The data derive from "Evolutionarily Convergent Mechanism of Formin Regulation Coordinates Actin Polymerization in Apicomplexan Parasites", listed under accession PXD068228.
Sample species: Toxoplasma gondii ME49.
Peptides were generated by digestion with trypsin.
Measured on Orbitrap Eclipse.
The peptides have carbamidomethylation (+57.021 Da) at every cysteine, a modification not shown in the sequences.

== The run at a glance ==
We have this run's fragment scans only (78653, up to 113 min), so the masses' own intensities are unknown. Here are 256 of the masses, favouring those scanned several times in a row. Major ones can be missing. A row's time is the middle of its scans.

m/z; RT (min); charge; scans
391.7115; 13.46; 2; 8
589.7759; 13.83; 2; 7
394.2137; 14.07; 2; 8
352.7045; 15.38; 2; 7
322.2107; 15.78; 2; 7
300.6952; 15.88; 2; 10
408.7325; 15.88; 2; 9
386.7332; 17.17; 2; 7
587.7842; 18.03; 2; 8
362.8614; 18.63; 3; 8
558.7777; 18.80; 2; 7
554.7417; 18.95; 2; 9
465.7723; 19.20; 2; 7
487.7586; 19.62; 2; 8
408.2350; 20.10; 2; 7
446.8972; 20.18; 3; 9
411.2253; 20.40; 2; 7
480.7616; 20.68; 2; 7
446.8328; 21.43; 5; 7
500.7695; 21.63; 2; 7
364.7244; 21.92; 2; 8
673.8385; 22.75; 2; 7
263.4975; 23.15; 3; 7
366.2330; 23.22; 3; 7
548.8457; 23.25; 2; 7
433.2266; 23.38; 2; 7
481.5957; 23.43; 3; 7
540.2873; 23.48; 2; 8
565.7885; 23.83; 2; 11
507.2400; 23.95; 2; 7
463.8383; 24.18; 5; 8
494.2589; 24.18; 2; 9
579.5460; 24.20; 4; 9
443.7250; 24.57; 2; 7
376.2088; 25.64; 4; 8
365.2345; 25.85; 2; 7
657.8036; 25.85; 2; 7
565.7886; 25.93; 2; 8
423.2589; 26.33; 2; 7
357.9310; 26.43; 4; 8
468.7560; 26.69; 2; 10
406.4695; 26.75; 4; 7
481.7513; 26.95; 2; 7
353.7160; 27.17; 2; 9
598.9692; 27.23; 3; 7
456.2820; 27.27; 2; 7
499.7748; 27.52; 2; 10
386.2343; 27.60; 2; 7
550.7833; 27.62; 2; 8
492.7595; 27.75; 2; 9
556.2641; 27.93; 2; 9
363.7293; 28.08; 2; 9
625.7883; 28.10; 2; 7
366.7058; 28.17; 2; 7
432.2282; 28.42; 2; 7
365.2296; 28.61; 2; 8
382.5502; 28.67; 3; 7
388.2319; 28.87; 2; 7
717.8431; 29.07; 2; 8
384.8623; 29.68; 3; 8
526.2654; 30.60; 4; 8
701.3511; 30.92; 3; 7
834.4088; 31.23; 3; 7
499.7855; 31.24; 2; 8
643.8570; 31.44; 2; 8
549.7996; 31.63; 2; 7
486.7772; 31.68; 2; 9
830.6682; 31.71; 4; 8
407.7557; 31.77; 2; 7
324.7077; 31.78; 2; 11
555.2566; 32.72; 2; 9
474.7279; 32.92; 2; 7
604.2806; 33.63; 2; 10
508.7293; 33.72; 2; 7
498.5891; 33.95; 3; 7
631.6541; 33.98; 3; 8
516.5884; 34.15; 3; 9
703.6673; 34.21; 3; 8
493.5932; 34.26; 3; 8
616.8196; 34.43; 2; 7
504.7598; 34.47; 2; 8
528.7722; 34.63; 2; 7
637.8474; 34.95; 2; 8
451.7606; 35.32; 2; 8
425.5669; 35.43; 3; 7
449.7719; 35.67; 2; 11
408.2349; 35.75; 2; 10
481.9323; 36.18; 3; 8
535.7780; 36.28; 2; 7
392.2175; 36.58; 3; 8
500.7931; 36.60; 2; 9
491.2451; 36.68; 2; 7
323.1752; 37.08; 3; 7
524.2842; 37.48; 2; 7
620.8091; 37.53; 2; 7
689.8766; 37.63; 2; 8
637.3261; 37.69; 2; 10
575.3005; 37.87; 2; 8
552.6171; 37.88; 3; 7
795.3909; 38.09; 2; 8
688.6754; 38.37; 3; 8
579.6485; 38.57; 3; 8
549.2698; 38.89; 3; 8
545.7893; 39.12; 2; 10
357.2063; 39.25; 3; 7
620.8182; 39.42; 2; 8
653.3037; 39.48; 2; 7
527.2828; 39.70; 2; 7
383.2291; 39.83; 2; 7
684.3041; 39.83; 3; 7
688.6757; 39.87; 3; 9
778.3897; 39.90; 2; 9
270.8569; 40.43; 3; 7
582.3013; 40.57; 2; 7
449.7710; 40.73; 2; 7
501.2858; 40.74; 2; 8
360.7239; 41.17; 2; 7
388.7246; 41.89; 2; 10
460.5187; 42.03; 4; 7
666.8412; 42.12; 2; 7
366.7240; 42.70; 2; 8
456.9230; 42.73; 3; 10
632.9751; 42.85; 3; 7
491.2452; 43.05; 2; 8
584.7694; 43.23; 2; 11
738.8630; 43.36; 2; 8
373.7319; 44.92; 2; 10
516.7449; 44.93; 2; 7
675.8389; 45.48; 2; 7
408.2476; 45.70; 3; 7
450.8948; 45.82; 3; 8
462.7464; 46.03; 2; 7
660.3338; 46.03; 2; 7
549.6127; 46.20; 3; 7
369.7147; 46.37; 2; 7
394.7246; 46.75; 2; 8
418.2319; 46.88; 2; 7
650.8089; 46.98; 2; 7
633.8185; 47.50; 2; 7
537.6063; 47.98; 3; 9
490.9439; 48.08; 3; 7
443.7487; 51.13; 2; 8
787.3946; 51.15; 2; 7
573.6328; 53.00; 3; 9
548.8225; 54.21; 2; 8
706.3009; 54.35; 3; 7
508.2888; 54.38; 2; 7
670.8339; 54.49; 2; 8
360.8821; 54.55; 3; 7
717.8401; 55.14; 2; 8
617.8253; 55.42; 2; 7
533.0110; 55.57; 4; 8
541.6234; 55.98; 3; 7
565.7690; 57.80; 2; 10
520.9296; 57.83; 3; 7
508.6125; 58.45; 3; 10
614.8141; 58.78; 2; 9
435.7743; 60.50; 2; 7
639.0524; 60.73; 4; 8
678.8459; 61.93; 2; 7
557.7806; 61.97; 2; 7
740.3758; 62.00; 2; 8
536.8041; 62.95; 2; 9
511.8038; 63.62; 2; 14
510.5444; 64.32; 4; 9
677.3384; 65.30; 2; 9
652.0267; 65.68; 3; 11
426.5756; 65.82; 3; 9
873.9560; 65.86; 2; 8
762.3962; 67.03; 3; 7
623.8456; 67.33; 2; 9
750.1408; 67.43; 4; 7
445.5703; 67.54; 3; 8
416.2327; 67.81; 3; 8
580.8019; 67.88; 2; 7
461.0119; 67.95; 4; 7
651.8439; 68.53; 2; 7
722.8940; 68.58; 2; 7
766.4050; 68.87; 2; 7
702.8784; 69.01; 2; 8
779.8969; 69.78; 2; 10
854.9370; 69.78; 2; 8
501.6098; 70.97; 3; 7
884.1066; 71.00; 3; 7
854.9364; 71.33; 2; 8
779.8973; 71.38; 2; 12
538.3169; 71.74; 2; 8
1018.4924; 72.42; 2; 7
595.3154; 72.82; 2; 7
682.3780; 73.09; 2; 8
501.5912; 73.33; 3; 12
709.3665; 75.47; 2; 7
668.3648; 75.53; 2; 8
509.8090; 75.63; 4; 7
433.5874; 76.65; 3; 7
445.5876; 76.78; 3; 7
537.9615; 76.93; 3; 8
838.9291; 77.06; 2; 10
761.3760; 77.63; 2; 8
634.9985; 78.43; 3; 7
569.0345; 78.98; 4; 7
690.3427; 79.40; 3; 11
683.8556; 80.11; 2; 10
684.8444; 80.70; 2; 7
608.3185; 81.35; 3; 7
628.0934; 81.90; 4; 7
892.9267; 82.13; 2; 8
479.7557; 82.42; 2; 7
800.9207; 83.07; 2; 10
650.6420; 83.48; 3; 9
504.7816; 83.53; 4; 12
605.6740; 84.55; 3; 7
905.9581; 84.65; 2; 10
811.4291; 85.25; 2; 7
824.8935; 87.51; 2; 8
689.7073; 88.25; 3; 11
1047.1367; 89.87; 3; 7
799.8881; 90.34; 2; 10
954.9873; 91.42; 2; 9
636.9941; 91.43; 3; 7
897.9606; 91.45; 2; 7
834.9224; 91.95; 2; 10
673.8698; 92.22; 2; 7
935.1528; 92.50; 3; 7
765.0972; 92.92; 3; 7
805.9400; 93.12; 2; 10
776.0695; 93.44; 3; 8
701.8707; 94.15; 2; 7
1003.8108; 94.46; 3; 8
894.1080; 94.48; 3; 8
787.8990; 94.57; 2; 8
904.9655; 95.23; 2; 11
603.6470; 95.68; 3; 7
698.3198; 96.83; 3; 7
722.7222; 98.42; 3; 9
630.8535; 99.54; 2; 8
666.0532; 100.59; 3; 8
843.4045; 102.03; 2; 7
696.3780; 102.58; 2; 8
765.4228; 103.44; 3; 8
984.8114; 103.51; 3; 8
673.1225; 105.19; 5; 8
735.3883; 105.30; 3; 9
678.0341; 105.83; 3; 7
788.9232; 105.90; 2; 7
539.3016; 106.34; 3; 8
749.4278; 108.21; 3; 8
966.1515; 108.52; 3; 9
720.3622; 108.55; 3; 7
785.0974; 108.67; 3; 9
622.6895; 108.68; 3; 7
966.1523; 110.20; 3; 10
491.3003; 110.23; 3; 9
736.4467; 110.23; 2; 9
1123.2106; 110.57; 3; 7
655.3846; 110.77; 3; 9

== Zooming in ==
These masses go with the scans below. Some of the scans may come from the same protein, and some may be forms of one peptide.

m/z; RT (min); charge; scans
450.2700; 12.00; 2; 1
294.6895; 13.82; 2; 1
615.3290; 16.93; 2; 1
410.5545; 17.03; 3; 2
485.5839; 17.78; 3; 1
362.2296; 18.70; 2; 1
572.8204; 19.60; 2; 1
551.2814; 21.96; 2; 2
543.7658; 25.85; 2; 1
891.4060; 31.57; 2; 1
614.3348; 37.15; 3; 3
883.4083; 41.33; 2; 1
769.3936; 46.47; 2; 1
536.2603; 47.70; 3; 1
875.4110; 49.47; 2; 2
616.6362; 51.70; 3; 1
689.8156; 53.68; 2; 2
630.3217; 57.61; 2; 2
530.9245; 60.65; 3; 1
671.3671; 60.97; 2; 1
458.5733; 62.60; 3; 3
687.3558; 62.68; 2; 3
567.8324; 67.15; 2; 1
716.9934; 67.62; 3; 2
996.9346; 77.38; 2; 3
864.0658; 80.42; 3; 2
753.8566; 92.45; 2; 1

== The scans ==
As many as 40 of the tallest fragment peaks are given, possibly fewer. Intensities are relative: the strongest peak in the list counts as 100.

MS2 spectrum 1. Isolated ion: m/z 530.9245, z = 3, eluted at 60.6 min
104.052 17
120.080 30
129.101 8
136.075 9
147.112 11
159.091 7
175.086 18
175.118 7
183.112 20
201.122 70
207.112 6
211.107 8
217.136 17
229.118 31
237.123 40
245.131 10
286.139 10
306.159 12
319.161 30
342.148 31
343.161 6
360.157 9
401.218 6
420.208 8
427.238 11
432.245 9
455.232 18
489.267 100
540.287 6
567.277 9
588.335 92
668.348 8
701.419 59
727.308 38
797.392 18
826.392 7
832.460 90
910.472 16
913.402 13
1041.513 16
First choice: TYADVMLEQHLDR
How sure: 0.90
Source protein: U2 small nuclear ribonucleoprotein family protein, putative (TGME49_205010, S8F8W2)
Assigned peaks: y1 +R = 175.118; y4 +HLD = 540.287; y5 +Q = 668.348; y6 +E = 797.392; y7 +L = 910.472; y8 +M = 1041.513; a2 = 237.123; imm(M) = 104.052; imm(Y) = 136.075

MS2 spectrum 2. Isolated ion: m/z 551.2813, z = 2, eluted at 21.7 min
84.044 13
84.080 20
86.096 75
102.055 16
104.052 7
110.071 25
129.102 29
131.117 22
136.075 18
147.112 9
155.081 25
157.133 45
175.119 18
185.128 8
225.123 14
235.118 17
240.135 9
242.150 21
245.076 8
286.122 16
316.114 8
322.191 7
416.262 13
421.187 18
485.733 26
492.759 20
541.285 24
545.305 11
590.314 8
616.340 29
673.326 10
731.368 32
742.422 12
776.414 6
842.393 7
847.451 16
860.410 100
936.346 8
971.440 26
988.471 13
First choice: LQEDAELQR
How sure: 0.99
Source protein: U2 small nuclear ribonucleoprotein family protein, putative (TGME49_205010, S8F8W2)
Assigned peaks: y1 +R = 175.119; y3 +LQ = 416.262; y4 +E = 545.305; y5 +A = 616.340; y6 +D = 731.368; y7 +E = 860.410; y8 +Q = 988.471; b2 +LQ = 242.150; y7-18 = 842.393; y8-17 = 971.440; y8-18^2 = 485.733; b2-17 = 225.123; internal ED = 245.076; internal EDA = 316.114; imm(E-18) = 84.044; imm(L/I) = 86.096; imm(E) = 102.055

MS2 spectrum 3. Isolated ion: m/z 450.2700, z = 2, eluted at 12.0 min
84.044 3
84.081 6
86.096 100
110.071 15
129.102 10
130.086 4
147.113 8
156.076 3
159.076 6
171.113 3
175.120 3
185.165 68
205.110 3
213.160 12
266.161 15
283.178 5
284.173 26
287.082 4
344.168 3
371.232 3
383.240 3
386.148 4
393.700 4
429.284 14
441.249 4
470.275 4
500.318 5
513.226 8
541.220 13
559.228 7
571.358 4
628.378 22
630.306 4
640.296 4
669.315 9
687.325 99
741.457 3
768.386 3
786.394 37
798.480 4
First choice: TGLGAAPGKK
How sure: 0.99
Source protein: U2 small nuclear ribonucleoprotein family protein, putative (TGME49_205010, S8F8W2)
Assigned peaks: y1 +K = 147.113; y4 +PGK = 429.284; y5 +A = 500.318; y6 +A = 571.358; y7 +G = 628.378; y8 +L = 741.457; y8^2 = 371.232; y9 +G = 798.480; b2 +TG = 159.076; y1-18 = 129.102; y1-17 = 130.086; internal PGK = 283.178; imm(K-17) = 84.081; imm(L/I) = 86.096

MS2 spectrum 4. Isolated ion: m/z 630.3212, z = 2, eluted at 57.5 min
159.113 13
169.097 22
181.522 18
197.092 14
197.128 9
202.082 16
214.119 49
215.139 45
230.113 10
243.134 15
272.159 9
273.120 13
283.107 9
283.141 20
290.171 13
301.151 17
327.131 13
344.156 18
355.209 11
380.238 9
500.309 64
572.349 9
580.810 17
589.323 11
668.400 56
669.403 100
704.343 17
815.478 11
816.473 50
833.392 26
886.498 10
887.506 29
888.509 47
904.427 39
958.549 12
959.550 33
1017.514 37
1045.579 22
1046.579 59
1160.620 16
First choice: EILAEDALEEK
How sure: 0.99
Source protein: Eukaryotic initiation factor-4E, putative (TGME49_315150, A0A125YXR9)
Assigned peaks: y5 = 589.323; y6 +D = 704.343; y7 +E = 833.392; y8 +A = 904.427; y9 +L = 1017.514; b2 +EI = 243.134; a2 = 215.139

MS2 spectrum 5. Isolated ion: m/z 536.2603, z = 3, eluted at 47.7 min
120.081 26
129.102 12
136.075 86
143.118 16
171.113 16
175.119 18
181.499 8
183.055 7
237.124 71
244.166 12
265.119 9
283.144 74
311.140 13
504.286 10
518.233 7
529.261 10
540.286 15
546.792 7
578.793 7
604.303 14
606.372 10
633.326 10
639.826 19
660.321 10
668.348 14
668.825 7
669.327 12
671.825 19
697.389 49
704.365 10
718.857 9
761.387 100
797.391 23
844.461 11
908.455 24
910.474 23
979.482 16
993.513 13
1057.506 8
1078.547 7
Relative to scan 1, this peptide measures about 16.01 Da heavier. The peaks in common include scan 1's y1, y4, y5, y6 and y7. Shifted by that mass: scan 1's y8 to 1057.506.
First choice: TYADVM[Oxidation]LEQHLDR
How sure: 0.90
Source protein: U2 small nuclear ribonucleoprotein family protein, putative (TGME49_205010, S8F8W2)
Assigned peaks: y1 +R = 175.119; y4 +HLD = 540.286; y5 +Q = 668.348; y6 +E = 797.391; y7 +L = 910.474; y8 +M[Oxidation] = 1057.506; y8^2 = 529.261; y9^2 +V = 578.793; y11^2 +AD = 671.825; b2 +TY = 265.119; y8-64 = 993.513; y9-64^2 = 546.792; y11-64^2 = 639.826; a2 = 237.124; imm(Y) = 136.075

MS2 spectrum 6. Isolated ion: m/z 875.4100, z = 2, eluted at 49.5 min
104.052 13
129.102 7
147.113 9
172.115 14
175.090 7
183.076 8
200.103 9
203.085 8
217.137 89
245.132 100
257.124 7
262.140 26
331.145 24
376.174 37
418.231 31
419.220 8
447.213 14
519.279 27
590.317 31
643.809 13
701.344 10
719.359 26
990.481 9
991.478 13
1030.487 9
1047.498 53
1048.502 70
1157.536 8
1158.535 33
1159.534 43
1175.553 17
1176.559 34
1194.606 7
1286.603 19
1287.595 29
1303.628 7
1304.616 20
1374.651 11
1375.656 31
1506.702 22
First choice: MLMAQQGDGVEATGVDK
How sure: 0.99
Source protein: U2 small nuclear ribonucleoprotein family protein, putative (TGME49_205010, S8F8W2)
Assigned peaks: y1 +K = 147.113; y2 +D = 262.140; y4 +GV = 418.231; y5 +T = 519.279; y6 +A = 590.317; y7 +E = 719.359; y10 +DGV = 990.481; y11 +G = 1047.498; y12 +Q = 1175.553; y13 +Q = 1303.628; y14 +A = 1374.651; b2 +ML = 245.132; b3 +M = 376.174; b4 +A = 447.213; y1-18 = 129.102; y7-18 = 701.344; y12-18 = 1157.536; y12-17 = 1158.535; y13-17 = 1286.603; a2 = 217.137; internal MA-28 = 175.090; internal AQ = 200.103; internal MA = 203.085; internal QQ = 257.124; internal MAQ = 331.145; imm(M) = 104.052; y11 iso1 = 1048.502; y12-17 iso1 = 1159.534

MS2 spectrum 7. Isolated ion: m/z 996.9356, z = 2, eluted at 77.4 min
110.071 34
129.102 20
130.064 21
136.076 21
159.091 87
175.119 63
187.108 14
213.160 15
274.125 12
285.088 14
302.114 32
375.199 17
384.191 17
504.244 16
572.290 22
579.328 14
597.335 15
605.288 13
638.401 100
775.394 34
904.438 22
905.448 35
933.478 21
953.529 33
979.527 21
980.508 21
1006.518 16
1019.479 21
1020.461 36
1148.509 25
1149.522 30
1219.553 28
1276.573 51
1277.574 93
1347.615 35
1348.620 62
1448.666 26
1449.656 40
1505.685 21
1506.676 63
First choice: WDWGTAGAEDEGLTEAER
How sure: 0.99
Source protein: U2 small nuclear ribonucleoprotein family protein, putative (TGME49_205010, S8F8W2)
Assigned peaks: y1 +R = 175.119; y3 +AE = 375.199; y4 +E = 504.244; y5 +T = 605.288; y7 +GL = 775.394; y8 +E = 904.438; y9 +D = 1019.479; y10 +E = 1148.509; y11 +A = 1219.553; y12 +G = 1276.573; y13 +A = 1347.615; y14 +T = 1448.666; y15 +G = 1505.685; b2 +WD = 302.114; imm(W) = 159.091; y10 iso1 = 1149.522

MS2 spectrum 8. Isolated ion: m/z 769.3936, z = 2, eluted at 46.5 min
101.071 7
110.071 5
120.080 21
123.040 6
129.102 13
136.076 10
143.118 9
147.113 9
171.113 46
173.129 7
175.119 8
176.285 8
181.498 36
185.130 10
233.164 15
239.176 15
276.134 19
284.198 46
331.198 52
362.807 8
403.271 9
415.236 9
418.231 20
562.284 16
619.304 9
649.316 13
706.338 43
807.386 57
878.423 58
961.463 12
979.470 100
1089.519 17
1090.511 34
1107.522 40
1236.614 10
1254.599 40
First choice: VALFQTATGSGSSPSK
How sure: 0.99
Source protein: Zinc finger (CCCH type) motif-containing protein (TGME49_311100, A0A125YUW3)
Assigned peaks: y1 +K = 147.113; y3 +PS = 331.198; y4 +S = 418.231; y6 +GS = 562.284; y7 +S = 649.316; y8 +G = 706.338; y9 +T = 807.386; y10 +A = 878.423; y11 +T = 979.470; y12 +Q = 1107.522; y13 +F = 1254.599; b2 +VA = 171.113; b3 +L = 284.198; y1-18 = 129.102; y11-18 = 961.463; y12-18 = 1089.519; y12-17 = 1090.511; a2 = 143.118; internal AL = 185.130; internal FQ = 276.134; imm(Q) = 101.071; imm(F) = 120.080

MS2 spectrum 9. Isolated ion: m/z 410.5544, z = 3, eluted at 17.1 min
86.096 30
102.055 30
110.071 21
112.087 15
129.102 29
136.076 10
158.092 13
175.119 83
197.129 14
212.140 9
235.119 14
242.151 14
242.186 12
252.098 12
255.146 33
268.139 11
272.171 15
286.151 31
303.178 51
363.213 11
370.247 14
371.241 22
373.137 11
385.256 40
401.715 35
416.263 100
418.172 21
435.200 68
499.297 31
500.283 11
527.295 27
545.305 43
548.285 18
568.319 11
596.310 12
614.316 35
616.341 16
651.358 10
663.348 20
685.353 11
Relative to scan 2, the neutral mass is about 128.09 Da heavier. The peaks in common include scan 2's y1, y3, y4 and y5. Shifted by that mass: scan 2's b2 to 370.247 (b3 here).
First choice: KLQEDAELQR
How sure: 0.99
Source protein: U2 small nuclear ribonucleoprotein family protein, putative (TGME49_205010, S8F8W2)
Assigned peaks: y1 +R = 175.119; y2 +Q = 303.178; y3 +L = 416.263; y4 +E = 545.305; y5 +A = 616.341; b2 +KL = 242.186; b3 +Q = 370.247; b5 +ED = 614.316; b6 +A = 685.353; y1-17 = 158.092; y2-17 = 286.151; y4-18 = 527.295; b5-18 = 596.310; internal LQ = 242.151; internal QED = 373.137; imm(L/I) = 86.096; imm(E) = 102.055; imm(R-17) = 112.087

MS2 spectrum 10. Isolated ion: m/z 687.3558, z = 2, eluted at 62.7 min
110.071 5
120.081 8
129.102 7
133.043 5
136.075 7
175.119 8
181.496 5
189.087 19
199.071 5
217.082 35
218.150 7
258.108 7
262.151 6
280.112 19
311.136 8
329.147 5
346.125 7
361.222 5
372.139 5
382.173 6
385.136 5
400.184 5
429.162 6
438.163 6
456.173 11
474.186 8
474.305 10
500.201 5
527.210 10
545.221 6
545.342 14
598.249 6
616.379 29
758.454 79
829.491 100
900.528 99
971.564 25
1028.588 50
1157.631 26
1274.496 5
First choice: SEEGAAAAAAALVSR
How sure: 0.99
Source protein: U2 small nuclear ribonucleoprotein family protein, putative (TGME49_205010, S8F8W2)
Assigned peaks: y1 +R = 175.119; y2 +S = 262.151; y3 +V = 361.222; y4 +L = 474.305; y5 +A = 545.342; y6 +A = 616.379; y8 +AA = 758.454; y9 +A = 829.491; y10 +A = 900.528; y11 +A = 971.564; y12 +G = 1028.588; y13 +E = 1157.631; b2 +SE = 217.082; b3 +E = 346.125; b5 +GA = 474.186; b6 +A = 545.221; b2-18 = 199.071; b4-18 = 385.136; b5-18 = 456.173; b6-18 = 527.210; b7-18 = 598.249; a2 = 189.087; internal EGA = 258.108; internal EGAA = 329.147

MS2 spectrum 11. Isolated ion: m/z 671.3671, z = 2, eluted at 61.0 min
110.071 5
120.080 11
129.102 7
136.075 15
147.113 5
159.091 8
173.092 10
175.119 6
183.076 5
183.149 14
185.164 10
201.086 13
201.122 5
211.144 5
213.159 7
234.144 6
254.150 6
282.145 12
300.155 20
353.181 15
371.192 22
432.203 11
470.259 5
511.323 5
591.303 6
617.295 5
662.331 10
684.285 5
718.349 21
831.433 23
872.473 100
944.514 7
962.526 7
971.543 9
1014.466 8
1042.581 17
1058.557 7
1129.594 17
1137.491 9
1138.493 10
First choice: EAVAVPLASVEEK
How sure: 0.99
Source protein: Eukaryotic initiation factor-4E, putative (TGME49_315150, A0A125YXR9)
Assigned peaks: y1 +K = 147.113; y5 = 591.303; y6 +A = 662.331; y8 +PL = 872.473; y9 +V = 971.543; y10 +A = 1042.581; b2 +EA = 201.086; b3 +V = 300.155; b4 +A = 371.192; b5 +V = 470.259; y1-18 = 129.102; b2-18 = 183.076; b3-18 = 282.145; b4-18 = 353.181; a2 = 173.092; internal PL-28 = 183.149; internal PL = 211.144

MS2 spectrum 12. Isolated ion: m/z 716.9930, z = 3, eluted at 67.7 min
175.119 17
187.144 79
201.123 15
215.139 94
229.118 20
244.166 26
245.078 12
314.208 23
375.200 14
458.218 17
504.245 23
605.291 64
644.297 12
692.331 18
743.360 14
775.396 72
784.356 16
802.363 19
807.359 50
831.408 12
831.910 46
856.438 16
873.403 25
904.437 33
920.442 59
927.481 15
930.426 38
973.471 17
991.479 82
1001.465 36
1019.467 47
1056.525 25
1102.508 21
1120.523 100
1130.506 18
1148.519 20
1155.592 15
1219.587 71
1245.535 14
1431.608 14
Against scan 7, the neutral mass is about 156.10 Da heavier. The peaks in common include that scan's y1, y3, y4, y5, y7, y8, y9 and y10. Moved by the same mass: that scan's b2 to 458.218 (b3 here).
First choice: RWDWGTAGAEDEGLTEAER
How sure: 0.99
Source protein: U2 small nuclear ribonucleoprotein family protein, putative (TGME49_205010, S8F8W2)
Assigned peaks: y1 +R = 175.119; y3 +AE = 375.200; y4 +E = 504.245; y5 +T = 605.291; y7 +GL = 775.396; y8 +E = 904.437; y9 +D = 1019.467; y10 +E = 1148.519; b3 +RWD = 458.218; b4 +W = 644.297; b6 +GT = 802.363; b7 +A = 873.403; b8 +G = 930.426; b9 +A = 1001.465; b10 +E = 1130.506; b11 +D = 1245.535; b13 +EG = 1431.608; b6-18 = 784.356; a9 = 973.471; a10 = 1102.508
Likely also present: TLVEALDTM[Oxidation]EAPK, charge 2, m/z 717.36; its peaks: b2 = 215.139; y2 = 244.166; b3 = 314.208; y6 = 692.331; y7 = 807.359; y8 = 920.442; y9 = 991.479; y10 = 1120.523; y11 = 1219.587

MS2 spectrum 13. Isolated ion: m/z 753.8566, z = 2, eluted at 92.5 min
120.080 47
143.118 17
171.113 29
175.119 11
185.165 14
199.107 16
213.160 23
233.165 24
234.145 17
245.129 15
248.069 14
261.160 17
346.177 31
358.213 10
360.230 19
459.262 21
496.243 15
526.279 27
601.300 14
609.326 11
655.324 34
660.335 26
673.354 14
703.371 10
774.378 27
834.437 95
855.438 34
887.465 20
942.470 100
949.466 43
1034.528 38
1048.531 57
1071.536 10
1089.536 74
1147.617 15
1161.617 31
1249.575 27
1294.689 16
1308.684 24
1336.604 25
First choice: GLSCFSTVEGFFR
How sure: 0.99
Source protein: Eukaryotic initiation factor-4E, putative (TGME49_315150, A0A125YXR9)
Assigned peaks: y1 +R = 175.119; y4 +GFF = 526.279; y5 +E = 655.324; y7 +TV = 855.438; y8 +S = 942.470; y9 +F = 1089.536; y10 +C = 1249.575; y11 +S = 1336.604; b2 +GL = 171.113; y9-18 = 1071.536; a2 = 143.118; imm(F) = 120.080
Likely also present: TPFLVDPQLFDSK, charge 2, m/z 753.90; its peaks: b2 = 199.107; y2 = 234.145; b3 = 346.177; b4 = 459.262; y4 = 496.243; y5 = 609.326; b6 = 673.354; y7 = 834.437; y8 = 949.466; y9 = 1048.531; y10 = 1161.617; y11 = 1308.684

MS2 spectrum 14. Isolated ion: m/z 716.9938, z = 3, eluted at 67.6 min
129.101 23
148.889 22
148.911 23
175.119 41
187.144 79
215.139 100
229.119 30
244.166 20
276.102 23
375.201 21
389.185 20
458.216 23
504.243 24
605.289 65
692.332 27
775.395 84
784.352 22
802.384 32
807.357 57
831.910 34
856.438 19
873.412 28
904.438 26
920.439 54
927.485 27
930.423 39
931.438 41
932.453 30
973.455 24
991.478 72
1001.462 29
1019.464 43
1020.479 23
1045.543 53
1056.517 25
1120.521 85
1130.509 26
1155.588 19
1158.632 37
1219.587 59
Same precursor as scan 12 and at about the same time. The peaks in common include that scan's b10, y1, y3, y4, y5, y7, y8 and y9.
First choice: RWDWGTAGAEDEGLTEAER
How sure: 0.99
Source protein: U2 small nuclear ribonucleoprotein family protein, putative (TGME49_205010, S8F8W2)
Assigned peaks: y1 +R = 175.119; y3 +AE = 375.201; y4 +E = 504.243; y5 +T = 605.289; y7 +GL = 775.395; y8 +E = 904.438; y9 +D = 1019.464; b3 +RWD = 458.216; b7 = 873.412; b8 +G = 930.423; b9 +A = 1001.462; b10 +E = 1130.509; b6-18 = 784.352
Likely also present: TLVEALDTM[Oxidation]EAPK, charge 2, m/z 717.36; its peaks: b2 = 215.139; y2 = 244.166; y6 = 692.332; y7 = 807.357; y8 = 920.439; y9 = 991.478; y10 = 1120.521; y11 = 1219.587

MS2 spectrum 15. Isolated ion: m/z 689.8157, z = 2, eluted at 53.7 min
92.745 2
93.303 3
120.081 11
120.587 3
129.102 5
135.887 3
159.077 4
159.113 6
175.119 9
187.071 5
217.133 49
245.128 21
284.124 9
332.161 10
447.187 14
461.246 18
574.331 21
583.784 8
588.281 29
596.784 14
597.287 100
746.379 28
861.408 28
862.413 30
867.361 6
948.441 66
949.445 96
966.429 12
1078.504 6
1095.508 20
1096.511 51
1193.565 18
First choice: ADPFSDGDLGAASR
How sure: 0.99
Source protein: U2 small nuclear ribonucleoprotein family protein, putative (TGME49_205010, S8F8W2)
Assigned peaks: y1 +R = 175.119; y5 = 461.246; y6 +L = 574.331; y8 +GD = 746.379; y9 +D = 861.408; y10 +S = 948.441; y11 +F = 1095.508; y12^2 +P = 596.784; b2 +AD = 187.071; b3 +P = 284.124; a2 = 159.077; internal PF-28 = 217.133; internal PF = 245.128; internal PFS = 332.161; internal DPFS = 447.187; imm(F) = 120.081; y9 iso1 = 862.413

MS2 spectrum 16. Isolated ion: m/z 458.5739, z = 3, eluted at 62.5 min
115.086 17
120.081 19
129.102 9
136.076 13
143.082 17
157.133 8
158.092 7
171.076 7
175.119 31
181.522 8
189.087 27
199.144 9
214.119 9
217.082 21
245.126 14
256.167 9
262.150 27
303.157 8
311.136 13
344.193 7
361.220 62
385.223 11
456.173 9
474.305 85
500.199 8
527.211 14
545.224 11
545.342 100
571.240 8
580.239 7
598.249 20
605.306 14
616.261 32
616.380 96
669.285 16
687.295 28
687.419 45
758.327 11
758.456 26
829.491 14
Same neutral mass as scan 10, at another charge and at about the same time. Shared peaks include scan 10's y1, y2, y3, y4, y5, y6, y8 and y9.
First choice: SEEGAAAAAAALVSR
How sure: 0.99
Source protein: U2 small nuclear ribonucleoprotein family protein, putative (TGME49_205010, S8F8W2)
Assigned peaks: y1 +R = 175.119; y2 +S = 262.150; y3 +V = 361.220; y4 +L = 474.305; y5 +A = 545.342; y6 +A = 616.380; y7 +A = 687.419; y8 +A = 758.456; y9 +A = 829.491; b2 +SE = 217.082; b6 = 545.224; b7 +A = 616.261; b8 +A = 687.295; b9 +A = 758.327; y1-17 = 158.092; y2-17 = 245.126; y3-17 = 344.193; b5-18 = 456.173; b6-18 = 527.211; b7-18 = 598.249; b8-18 = 669.285; a2 = 189.087; internal AA-28 = 115.086; internal AA = 143.082; internal AAA = 214.119; internal AAL = 256.167

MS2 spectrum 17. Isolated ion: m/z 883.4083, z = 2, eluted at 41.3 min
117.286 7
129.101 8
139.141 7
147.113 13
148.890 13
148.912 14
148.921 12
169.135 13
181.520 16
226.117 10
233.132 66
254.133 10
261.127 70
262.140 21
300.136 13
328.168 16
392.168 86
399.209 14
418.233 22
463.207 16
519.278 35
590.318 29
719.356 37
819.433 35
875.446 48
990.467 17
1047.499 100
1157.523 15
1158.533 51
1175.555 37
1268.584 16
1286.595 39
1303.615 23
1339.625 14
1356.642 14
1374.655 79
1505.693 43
Against scan 6, the neutral mass is about 16.00 Da heavier. Recurring here: scan 6's y5, y6, y7, y10, y11, y12, y13 and y14. Shifted by that mass: that scan's b2 to 261.127, b3 to 392.168, b4 to 463.207.
First choice: M[Oxidation]LMAQQGDGVEATGVDK
How sure: 0.99
Source protein: U2 small nuclear ribonucleoprotein family protein, putative (TGME49_205010, S8F8W2)
Assigned peaks: y1 +K = 147.113; y2 +D = 262.140; y4 +GV = 418.233; y5 +T = 519.278; y6 +A = 590.318; y7 +E = 719.356; y9 +GV = 875.446; y10 +D = 990.467; y11 +G = 1047.499; y12 +Q = 1175.555; y13 +Q = 1303.615; y14 +A = 1374.655; y15 +M = 1505.693; b2 +M[Oxidation]L = 261.127; b3 +M = 392.168; b4 +A = 463.207; y1-18 = 129.101; y12-17 = 1158.533; y13-17 = 1286.595; y14-18 = 1356.642; b3-64 = 328.168; b4-64 = 399.209; a2 = 233.132

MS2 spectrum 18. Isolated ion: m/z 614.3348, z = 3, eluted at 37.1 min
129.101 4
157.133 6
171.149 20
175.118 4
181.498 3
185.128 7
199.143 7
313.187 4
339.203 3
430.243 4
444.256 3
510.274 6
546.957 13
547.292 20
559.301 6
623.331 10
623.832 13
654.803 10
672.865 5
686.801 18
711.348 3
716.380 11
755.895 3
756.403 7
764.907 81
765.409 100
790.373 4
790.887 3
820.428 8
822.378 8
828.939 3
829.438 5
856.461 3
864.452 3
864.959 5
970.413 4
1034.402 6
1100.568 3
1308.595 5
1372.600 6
First choice: LAQPSVQTESTLRPASR
How sure: 0.99
Source protein: Zinc finger (CCCH type) motif-containing protein (TGME49_311100, A0A125YUW3)
Assigned peaks: y1 +R = 175.118; y4 +PAS = 430.243; y8^2 = 444.256; y10^2 +TE = 559.301; y11^2 +Q = 623.331; y12^2 +V = 672.865; y13^2 +S = 716.380; y14^2 +P = 764.907; y14^3 = 510.274; y15^2 +Q = 828.939; y16^2 +A = 864.452; b2 +LA = 185.128; b3 +Q = 313.187; y10-17 = 1100.568; y14-18^2 = 755.895; y15-17^2 = 820.428; a2 = 157.133; y11^2 iso1 = 623.832; y14^2 iso1 = 765.409; y15^2 iso1 = 829.438; y16^2 iso1 = 864.959

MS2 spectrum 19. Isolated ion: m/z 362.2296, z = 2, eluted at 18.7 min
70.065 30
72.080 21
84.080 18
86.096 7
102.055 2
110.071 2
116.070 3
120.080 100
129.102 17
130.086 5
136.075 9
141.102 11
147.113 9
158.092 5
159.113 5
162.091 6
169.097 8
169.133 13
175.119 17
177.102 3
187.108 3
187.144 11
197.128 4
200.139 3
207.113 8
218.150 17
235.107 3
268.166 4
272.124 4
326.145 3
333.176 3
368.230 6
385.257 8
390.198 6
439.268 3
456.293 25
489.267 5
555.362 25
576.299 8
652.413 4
First choice: APVAPIR
How sure: 0.99
Source protein: Zinc finger (CCCH type) motif-containing protein (TGME49_311100, A0A125YUW3)
Assigned peaks: y1 +R = 175.119; y3 +PI = 385.257; y4 +A = 456.293; y5 +V = 555.362; y6 +P = 652.413; b2 +AP = 169.097; b3 +V = 268.166; y1-17 = 158.092; y3-17 = 368.230; y4-17 = 439.268; a2 = 141.102; imm(P) = 70.065; imm(V) = 72.080; imm(L/I) = 86.096

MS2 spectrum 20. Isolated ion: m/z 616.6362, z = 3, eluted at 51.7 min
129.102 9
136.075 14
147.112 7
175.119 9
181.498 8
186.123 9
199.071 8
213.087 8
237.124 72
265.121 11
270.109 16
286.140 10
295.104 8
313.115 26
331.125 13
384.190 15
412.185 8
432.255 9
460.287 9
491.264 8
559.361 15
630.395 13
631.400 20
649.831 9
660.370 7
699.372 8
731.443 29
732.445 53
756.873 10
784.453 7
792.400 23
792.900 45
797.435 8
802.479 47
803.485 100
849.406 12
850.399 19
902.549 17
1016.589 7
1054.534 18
Compared with scan 1, this peptide measures about 257.14 Da heavier. Shifted by that mass: scan 1's y1 to 432.255 (y3 here), y4 to 797.435 (y6 here), y6 to 1054.534 (y8 here).
First choice: TYADVMLEQHLDREK
How sure: 0.99
Source protein: U2 small nuclear ribonucleoprotein family protein, putative (TGME49_205010, S8F8W2)
Assigned peaks: y1 +K = 147.112; y3 +RE = 432.255; y5 +LD = 660.370; y6 +H = 797.435; y8 +EQ = 1054.534; y10^2 +ML = 649.831; y11^2 +V = 699.372; y12^2 +D = 756.873; y13^2 +A = 792.400; b2 +TY = 265.121; y1-18 = 129.102; a2 = 237.124; internal ADV = 286.140; imm(Y) = 136.075
Likely also present: ESNVATAVTALR, charge 2, m/z 616.33; its peaks: y1 = 175.119; b3 = 331.125; y4 = 460.287; y5 = 559.361; y6 = 630.395; y7 = 731.443; y8 = 802.479

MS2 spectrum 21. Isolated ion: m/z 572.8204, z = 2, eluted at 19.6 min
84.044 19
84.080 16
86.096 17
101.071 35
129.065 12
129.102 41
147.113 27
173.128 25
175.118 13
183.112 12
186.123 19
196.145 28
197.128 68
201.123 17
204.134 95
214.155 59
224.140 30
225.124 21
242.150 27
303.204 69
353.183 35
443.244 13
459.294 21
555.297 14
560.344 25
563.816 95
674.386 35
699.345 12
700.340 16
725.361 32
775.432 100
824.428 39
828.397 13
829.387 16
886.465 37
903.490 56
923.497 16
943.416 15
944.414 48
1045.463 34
First choice: QLQTNTGVVGK
How sure: 0.99
Source protein: Zinc finger (CCCH type) motif-containing protein (TGME49_311100, A0A125YUW3)
Assigned peaks: y1 +K = 147.113; y2 +G = 204.134; y3 +V = 303.204; y5 +GV = 459.294; y6 +T = 560.344; y7 +N = 674.386; y8 +T = 775.432; y9 +Q = 903.490; b2 +QL = 242.150; y1-18 = 129.102; y2-18 = 186.123; y9-17 = 886.465; y9-18^2 = 443.244; b2-18 = 224.140; b2-17 = 225.124; b3-17 = 353.183; b7-18 = 725.361; b8-18 = 824.428; b9-18 = 923.497; a1 = 101.071; a2 = 214.155; p-18^2 = 563.816; imm(Q-17) = 84.044; imm(K-17) = 84.080; imm(L/I) = 86.096

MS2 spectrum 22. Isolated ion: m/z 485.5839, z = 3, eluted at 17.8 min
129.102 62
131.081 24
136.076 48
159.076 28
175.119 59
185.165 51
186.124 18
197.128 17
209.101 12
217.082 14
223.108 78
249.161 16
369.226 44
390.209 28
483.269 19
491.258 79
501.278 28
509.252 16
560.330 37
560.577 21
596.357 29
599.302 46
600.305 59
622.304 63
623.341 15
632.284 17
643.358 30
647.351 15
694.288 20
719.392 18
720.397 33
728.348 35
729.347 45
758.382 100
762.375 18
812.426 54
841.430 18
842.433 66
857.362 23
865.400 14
First choice: AHQTALADGVTSQR
How sure: 0.99
Source protein: Zinc finger (CCCH type) motif-containing protein (TGME49_311100, A0A125YUW3)
Assigned peaks: y1 +R = 175.119; y3 +SQ = 390.209; y4 +T = 491.258; y6 +GV = 647.351; y7 +D = 762.375; b2 +AH = 209.101; b5 +QTA = 509.252; b9 = 865.400

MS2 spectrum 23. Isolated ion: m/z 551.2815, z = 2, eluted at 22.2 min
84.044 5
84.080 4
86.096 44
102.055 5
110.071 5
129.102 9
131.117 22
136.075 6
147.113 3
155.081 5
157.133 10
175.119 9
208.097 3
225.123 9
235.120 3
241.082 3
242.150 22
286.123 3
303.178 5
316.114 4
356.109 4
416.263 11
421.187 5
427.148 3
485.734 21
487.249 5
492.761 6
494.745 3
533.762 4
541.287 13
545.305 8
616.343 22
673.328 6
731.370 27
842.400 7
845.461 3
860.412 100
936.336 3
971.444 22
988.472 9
Same precursor as scan 2 and at about the same time. Recurring here: that scan's b2, y1, y3, y4, y5, y6, y7 and y8.
First choice: LQEDAELQR
How sure: 0.99
Source protein: U2 small nuclear ribonucleoprotein family protein, putative (TGME49_205010, S8F8W2)
Assigned peaks: y1 +R = 175.119; y2 +Q = 303.178; y3 +L = 416.263; y4 +E = 545.305; y5 +A = 616.343; y6 +D = 731.370; y7 +E = 860.412; y8 +Q = 988.472; b2 +LQ = 242.150; y7-18 = 842.400; y8-17 = 971.444; y8-18^2 = 485.734; b2-17 = 225.123; internal EDA = 316.114; imm(E-18) = 84.044; imm(L/I) = 86.096; imm(E) = 102.055

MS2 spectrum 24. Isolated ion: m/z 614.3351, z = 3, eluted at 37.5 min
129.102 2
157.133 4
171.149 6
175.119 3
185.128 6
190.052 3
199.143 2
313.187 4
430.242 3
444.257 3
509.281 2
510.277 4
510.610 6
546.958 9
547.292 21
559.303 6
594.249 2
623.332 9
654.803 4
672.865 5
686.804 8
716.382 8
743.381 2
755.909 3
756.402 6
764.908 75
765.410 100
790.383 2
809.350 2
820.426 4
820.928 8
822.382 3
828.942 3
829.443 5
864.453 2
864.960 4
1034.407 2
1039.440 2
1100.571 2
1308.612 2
Same precursor as scan 18 and at about the same time. The peaks in common include that scan's y10^2, y11^2, y12^2, y13^2, y14^2, y14^3, y15^2 and y16^2.
First choice: LAQPSVQTESTLRPASR
How sure: 0.99
Source protein: Zinc finger (CCCH type) motif-containing protein (TGME49_311100, A0A125YUW3)
Assigned peaks: y1 +R = 175.119; y4 +PAS = 430.242; y8^2 = 444.257; y10^2 +TE = 559.303; y11^2 +Q = 623.332; y12^2 +V = 672.865; y13^2 +S = 716.382; y14^2 +P = 764.908; y14^3 = 510.277; y15^2 +Q = 828.942; y16^2 +A = 864.453; b2 +LA = 185.128; b3 +Q = 313.187; y10-17 = 1100.571; y14-18^2 = 755.909; y14-17^2 = 756.402; y15-17^2 = 820.426; a2 = 157.133; y14^3 iso1 = 510.610; y14^2 iso1 = 765.410; y15-17^2 iso1 = 820.928; y15^2 iso1 = 829.443

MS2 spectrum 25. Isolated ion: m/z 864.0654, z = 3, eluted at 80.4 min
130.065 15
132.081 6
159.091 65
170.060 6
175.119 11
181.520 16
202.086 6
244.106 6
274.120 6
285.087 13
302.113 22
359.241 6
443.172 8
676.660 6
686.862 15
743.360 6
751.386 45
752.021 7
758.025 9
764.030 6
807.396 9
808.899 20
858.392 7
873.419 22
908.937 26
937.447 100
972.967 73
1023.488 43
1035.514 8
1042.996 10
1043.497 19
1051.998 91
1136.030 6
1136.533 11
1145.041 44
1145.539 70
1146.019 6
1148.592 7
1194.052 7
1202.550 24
First choice: WDWGTAGAEDEGLTEAERQELAR
How sure: 0.99
Source protein: U2 small nuclear ribonucleoprotein family protein, putative (TGME49_205010, S8F8W2)
Assigned peaks: y1 +R = 175.119; y3 +LA = 359.241; y12^2 = 686.862; y13^2 +E = 751.386; y14^2 +D = 808.899; y15^2 +E = 873.419; y16^2 +A = 908.937; y17^2 +G = 937.447; y18^2 +A = 972.967; y19^2 +T = 1023.488; y20^2 +G = 1051.998; y21^2 +W = 1145.041; y22^2 +D = 1202.550; b2 +WD = 302.113; y20-18^2 = 1042.996; y21-18^2 = 1136.030; y21-17^2 = 1136.533; a2 = 274.120; p-17^3 = 858.392; internal WG = 244.106; imm(W) = 159.091; y20-18^2 iso1 = 1043.497; y21^2 iso1 = 1145.539

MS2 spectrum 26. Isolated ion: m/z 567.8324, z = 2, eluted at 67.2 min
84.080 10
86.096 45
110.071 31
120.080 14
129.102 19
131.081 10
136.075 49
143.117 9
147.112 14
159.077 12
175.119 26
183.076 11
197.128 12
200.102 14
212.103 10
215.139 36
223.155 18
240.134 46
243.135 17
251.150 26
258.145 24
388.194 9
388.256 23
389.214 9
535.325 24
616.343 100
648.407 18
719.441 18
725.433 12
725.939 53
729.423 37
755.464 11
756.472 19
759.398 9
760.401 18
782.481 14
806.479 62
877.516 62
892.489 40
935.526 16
First choice: ASVASALFLQK
How sure: 0.99
Source protein: Zinc finger (CCCH type) motif-containing protein (TGME49_311100, A0A125YUW3)
Assigned peaks: y1 +K = 147.112; y3 +LQ = 388.256; y4 +F = 535.325; y5 +L = 648.407; y6 +A = 719.441; y7 +S = 806.479; y8 +A = 877.516; b2 +AS = 159.077; b3 +V = 258.145; y1-18 = 129.102; b3-18 = 240.134; a2 = 131.081; imm(K-17) = 84.080; imm(L/I) = 86.096; imm(F) = 120.080

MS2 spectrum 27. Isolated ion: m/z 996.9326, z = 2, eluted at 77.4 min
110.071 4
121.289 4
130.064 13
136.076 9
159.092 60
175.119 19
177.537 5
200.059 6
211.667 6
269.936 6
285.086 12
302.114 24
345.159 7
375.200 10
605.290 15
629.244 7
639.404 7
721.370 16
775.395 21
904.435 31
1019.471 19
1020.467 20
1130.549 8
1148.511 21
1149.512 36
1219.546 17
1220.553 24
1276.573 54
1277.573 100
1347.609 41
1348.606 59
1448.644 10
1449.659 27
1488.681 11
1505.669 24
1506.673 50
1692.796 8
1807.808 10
Same precursor as scan 7 and at about the same time. Shared peaks include scan 7's y8, y9, y10, y11, y12, y13, y14 and y15.
First choice: WDWGTAGAEDEGLTEAER
How sure: 0.99
Source protein: U2 small nuclear ribonucleoprotein family protein, putative (TGME49_205010, S8F8W2)
Assigned peaks: y1 +R = 175.119; y3 +AE = 375.200; y5 +TE = 605.290; y7 +GL = 775.395; y8 +E = 904.435; y9 +D = 1019.471; y10 +E = 1148.511; y11 +A = 1219.546; y12 +G = 1276.573; y13 +A = 1347.609; y14 +T = 1448.644; y15 +G = 1505.669; b2 +WD = 302.114; internal WGT = 345.159; imm(W) = 159.092; y9 iso1 = 1020.467; y11 iso1 = 1220.553; y13 iso1 = 1348.606

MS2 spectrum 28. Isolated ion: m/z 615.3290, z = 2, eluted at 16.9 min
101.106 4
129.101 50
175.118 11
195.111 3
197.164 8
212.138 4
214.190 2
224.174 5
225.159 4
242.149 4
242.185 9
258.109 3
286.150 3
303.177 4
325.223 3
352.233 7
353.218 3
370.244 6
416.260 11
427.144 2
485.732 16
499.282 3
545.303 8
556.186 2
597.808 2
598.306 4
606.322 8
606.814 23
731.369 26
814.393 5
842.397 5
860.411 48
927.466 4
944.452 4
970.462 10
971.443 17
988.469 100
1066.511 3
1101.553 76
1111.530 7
Same neutral mass as scan 9, at another charge and at about the same time. Recurring here: scan 9's b2, b3, y1, y2, y3 and y4.
First choice: KLQEDAELQR
How sure: 0.99
Source protein: U2 small nuclear ribonucleoprotein family protein, putative (TGME49_205010, S8F8W2)
Assigned peaks: y1 +R = 175.118; y2 +Q = 303.177; y3 +L = 416.260; y4 +E = 545.303; y6 +DA = 731.369; y7 +E = 860.411; y8 +Q = 988.469; y9 +L = 1101.553; b2 +KL = 242.185; b3 +Q = 370.244; b4 +E = 499.282; b7 +DAE = 814.393; b8 +L = 927.466; y2-17 = 286.150; y7-18 = 842.397; y8-18 = 970.462; y8-17 = 971.443; y8-18^2 = 485.732; b2-18 = 224.174; b2-17 = 225.159; b3-18 = 352.233; b3-17 = 353.218; a1 = 101.106; a2 = 214.190; p-18^2 = 606.322; p-17^2 = 606.814; internal LQ = 242.149; internal QE = 258.109

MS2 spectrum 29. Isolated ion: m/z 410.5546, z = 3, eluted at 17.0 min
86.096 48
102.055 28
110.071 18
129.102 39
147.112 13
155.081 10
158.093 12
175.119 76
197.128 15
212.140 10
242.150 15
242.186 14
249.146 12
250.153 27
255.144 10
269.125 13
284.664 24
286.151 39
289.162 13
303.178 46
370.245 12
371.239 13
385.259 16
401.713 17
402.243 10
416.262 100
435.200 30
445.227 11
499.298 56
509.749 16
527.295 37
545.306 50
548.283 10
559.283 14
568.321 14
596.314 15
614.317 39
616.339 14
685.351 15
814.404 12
The same precursor as scan 9 and at about the same time. Recurring here: that scan's b3, b5, b6, y1, y2, y3, y4 and y5.
First choice: KLQEDAELQR
How sure: 0.99
Source protein: U2 small nuclear ribonucleoprotein family protein, putative (TGME49_205010, S8F8W2)
Assigned peaks: y1 +R = 175.119; y2 +Q = 303.178; y3 +L = 416.262; y4 +E = 545.306; y5 +A = 616.339; b2 +KL = 242.186; b3 +Q = 370.245; b5 +ED = 614.317; b6 +A = 685.351; b7 +E = 814.404; y1-17 = 158.093; y2-17 = 286.151; y4-18 = 527.295; internal LQ = 242.150; imm(L/I) = 86.096; imm(E) = 102.055

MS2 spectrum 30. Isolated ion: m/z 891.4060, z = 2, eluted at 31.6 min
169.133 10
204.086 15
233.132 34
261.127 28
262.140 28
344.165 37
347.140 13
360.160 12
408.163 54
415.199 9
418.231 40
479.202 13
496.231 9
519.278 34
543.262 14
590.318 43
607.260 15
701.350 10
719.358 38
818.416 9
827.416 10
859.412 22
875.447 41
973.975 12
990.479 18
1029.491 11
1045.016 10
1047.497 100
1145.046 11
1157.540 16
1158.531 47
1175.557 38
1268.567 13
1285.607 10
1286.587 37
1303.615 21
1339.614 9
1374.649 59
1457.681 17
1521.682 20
Compared with scan 17, the neutral mass is about 16.00 Da heavier. Recurring here: that scan's y6, y7, y9, y10, y11, y12, y13 and y14. Moved by the same mass: scan 17's b3 to 408.163, b4 to 479.202, y15 to 1521.682.
First choice: M[Oxidation]LM[Oxidation]AQQGDGVEATGVDK
How sure: 0.99
Source protein: U2 small nuclear ribonucleoprotein family protein, putative (TGME49_205010, S8F8W2)
Assigned peaks: y2 +DK = 262.140; y4 +GV = 418.231; y5 +T = 519.278; y6 +A = 590.318; y7 +E = 719.358; y9 +GV = 875.447; y10 +D = 990.479; y11 +G = 1047.497; y12 +Q = 1175.557; y13 +Q = 1303.615; y14 +A = 1374.649; y15 +M[Oxidation] = 1521.682; b2 +M[Oxidation]L = 261.127; b3 +M[Oxidation] = 408.163; b4 +A = 479.202; b5 +Q = 607.260; y7-18 = 701.350; y11-18 = 1029.491; y12-18 = 1157.540; y12-17 = 1158.531; y13-18 = 1285.607; y13-17 = 1286.587; y15-64 = 1457.681; b3-64 = 344.165; b4-64 = 415.199; b5-64 = 543.262; a2 = 233.132; p-64^2 = 859.412; internal M[Oxidation]AQ = 347.140

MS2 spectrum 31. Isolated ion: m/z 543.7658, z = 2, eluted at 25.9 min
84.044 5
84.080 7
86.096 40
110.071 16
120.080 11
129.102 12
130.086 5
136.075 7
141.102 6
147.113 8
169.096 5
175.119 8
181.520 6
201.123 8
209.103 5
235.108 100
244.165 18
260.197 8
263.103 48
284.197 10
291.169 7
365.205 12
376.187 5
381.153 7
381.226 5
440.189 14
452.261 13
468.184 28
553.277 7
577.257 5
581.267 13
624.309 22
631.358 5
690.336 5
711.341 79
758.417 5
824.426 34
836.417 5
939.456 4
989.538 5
First choice: DFLSGDAHPK
How sure: 0.99
Source protein: Zinc finger (CCCH type) motif-containing protein (TGME49_311100, A0A125YUW3)
Assigned peaks: y1 +K = 147.113; y2 +P = 244.165; y3 +H = 381.226; y4 +A = 452.261; y6 +GD = 624.309; y7 +S = 711.341; y8 +L = 824.426; b2 +DF = 263.103; b3 +L = 376.187; y1-18 = 129.102; y1-17 = 130.086; a2 = 235.108; internal LS = 201.123; internal AH = 209.103; internal GDAH = 381.153; imm(K-17) = 84.080; imm(L/I) = 86.096; imm(H) = 110.071; imm(F) = 120.080

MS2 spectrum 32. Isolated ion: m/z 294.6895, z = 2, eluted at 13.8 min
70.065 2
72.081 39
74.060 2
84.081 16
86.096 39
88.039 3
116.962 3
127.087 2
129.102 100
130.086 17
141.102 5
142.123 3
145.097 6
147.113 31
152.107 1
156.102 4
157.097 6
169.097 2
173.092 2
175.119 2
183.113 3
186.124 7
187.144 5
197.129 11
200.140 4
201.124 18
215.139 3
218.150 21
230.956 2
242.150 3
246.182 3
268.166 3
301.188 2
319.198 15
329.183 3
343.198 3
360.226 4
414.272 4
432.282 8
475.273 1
First choice: no peptide assigned

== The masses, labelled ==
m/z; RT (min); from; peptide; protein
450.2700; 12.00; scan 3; TGLGAAPGKK; U2 small nuclear ribonucleoprotein family protein, putative (S8F8W2)
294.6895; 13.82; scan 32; unknown; -
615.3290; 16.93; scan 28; KLQEDAELQR; U2 small nuclear ribonucleoprotein family protein, putative (S8F8W2)
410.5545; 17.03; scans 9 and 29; KLQEDAELQR; U2 small nuclear ribonucleoprotein family protein, putative (S8F8W2)
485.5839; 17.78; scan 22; AHQTALADGVTSQR; Zinc finger (CCCH type) motif-containing protein (A0A125YUW3)
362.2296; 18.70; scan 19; APVAPIR; Zinc finger (CCCH type) motif-containing protein (A0A125YUW3)
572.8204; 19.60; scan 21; QLQTNTGVVGK; Zinc finger (CCCH type) motif-containing protein (A0A125YUW3)
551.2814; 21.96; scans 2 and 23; LQEDAELQR; U2 small nuclear ribonucleoprotein family protein, putative (S8F8W2)
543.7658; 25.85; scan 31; DFLSGDAHPK; Zinc finger (CCCH type) motif-containing protein (A0A125YUW3)
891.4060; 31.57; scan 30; M[Oxidation]LM[Oxidation]AQQGDGVEATGVDK; U2 small nuclear ribonucleoprotein family protein, putative (S8F8W2)
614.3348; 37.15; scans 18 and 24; LAQPSVQTESTLRPASR; Zinc finger (CCCH type) motif-containing protein (A0A125YUW3)
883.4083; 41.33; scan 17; M[Oxidation]LMAQQGDGVEATGVDK; U2 small nuclear ribonucleoprotein family protein, putative (S8F8W2)
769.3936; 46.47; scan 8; VALFQTATGSGSSPSK; Zinc finger (CCCH type) motif-containing protein (A0A125YUW3)
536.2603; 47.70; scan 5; TYADVM[Oxidation]LEQHLDR; U2 small nuclear ribonucleoprotein family protein, putative (S8F8W2)
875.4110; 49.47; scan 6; MLMAQQGDGVEATGVDK; U2 small nuclear ribonucleoprotein family protein, putative (S8F8W2)
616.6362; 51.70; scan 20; TYADVMLEQHLDREK; U2 small nuclear ribonucleoprotein family protein, putative (S8F8W2)
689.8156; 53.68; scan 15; ADPFSDGDLGAASR; U2 small nuclear ribonucleoprotein family protein, putative (S8F8W2)
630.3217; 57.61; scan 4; EILAEDALEEK; Eukaryotic initiation factor-4E, putative (A0A125YXR9)
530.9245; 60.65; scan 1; TYADVMLEQHLDR; U2 small nuclear ribonucleoprotein family protein, putative (S8F8W2)
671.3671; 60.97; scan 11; EAVAVPLASVEEK; Eukaryotic initiation factor-4E, putative (A0A125YXR9)
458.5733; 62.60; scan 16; SEEGAAAAAAALVSR; U2 small nuclear ribonucleoprotein family protein, putative (S8F8W2)
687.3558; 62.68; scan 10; SEEGAAAAAAALVSR; U2 small nuclear ribonucleoprotein family protein, putative (S8F8W2)
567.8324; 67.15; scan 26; ASVASALFLQK; Zinc finger (CCCH type) motif-containing protein (A0A125YUW3)
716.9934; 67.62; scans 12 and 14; RWDWGTAGAEDEGLTEAER; U2 small nuclear ribonucleoprotein family protein, putative (S8F8W2)
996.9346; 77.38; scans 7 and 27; WDWGTAGAEDEGLTEAER; U2 small nuclear ribonucleoprotein family protein, putative (S8F8W2)
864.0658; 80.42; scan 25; WDWGTAGAEDEGLTEAERQELAR; U2 small nuclear ribonucleoprotein family protein, putative (S8F8W2)
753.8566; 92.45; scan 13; GLSCFSTVEGFFR; Eukaryotic initiation factor-4E, putative (A0A125YXR9)

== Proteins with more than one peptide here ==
- Scans 1, 2, 3, 5, 6, 7, 9, 10, 12, 14, 15, 16, 17, 20, 23, 25, 27, 28, 29 and 30: 11 peptides of U2 small nuclear ribonucleoprotein family protein, putative (TGME49_205010, S8F8W2). These scans cover residues 83-99, 122-135, 141-155, 164-173, 193-216, 225-239 and 273-282 of its 1386 residues.
- Scans 4, 11 and 13: 3 peptides of Eukaryotic initiation factor-4E, putative (TGME49_315150, A0A125YXR9). These scans cover residues 3-15, 45-55 and 181-193 of its 455 residues.
- Scans 8, 18, 19, 21, 22, 24, 26 and 31: 7 peptides of Zinc finger (CCCH type) motif-containing protein (TGME49_311100, A0A125YUW3). These scans cover residues 182-192, 197-207, 248-257, 360-375, 595-608, 649-655 and 831-847 of its 920 residues.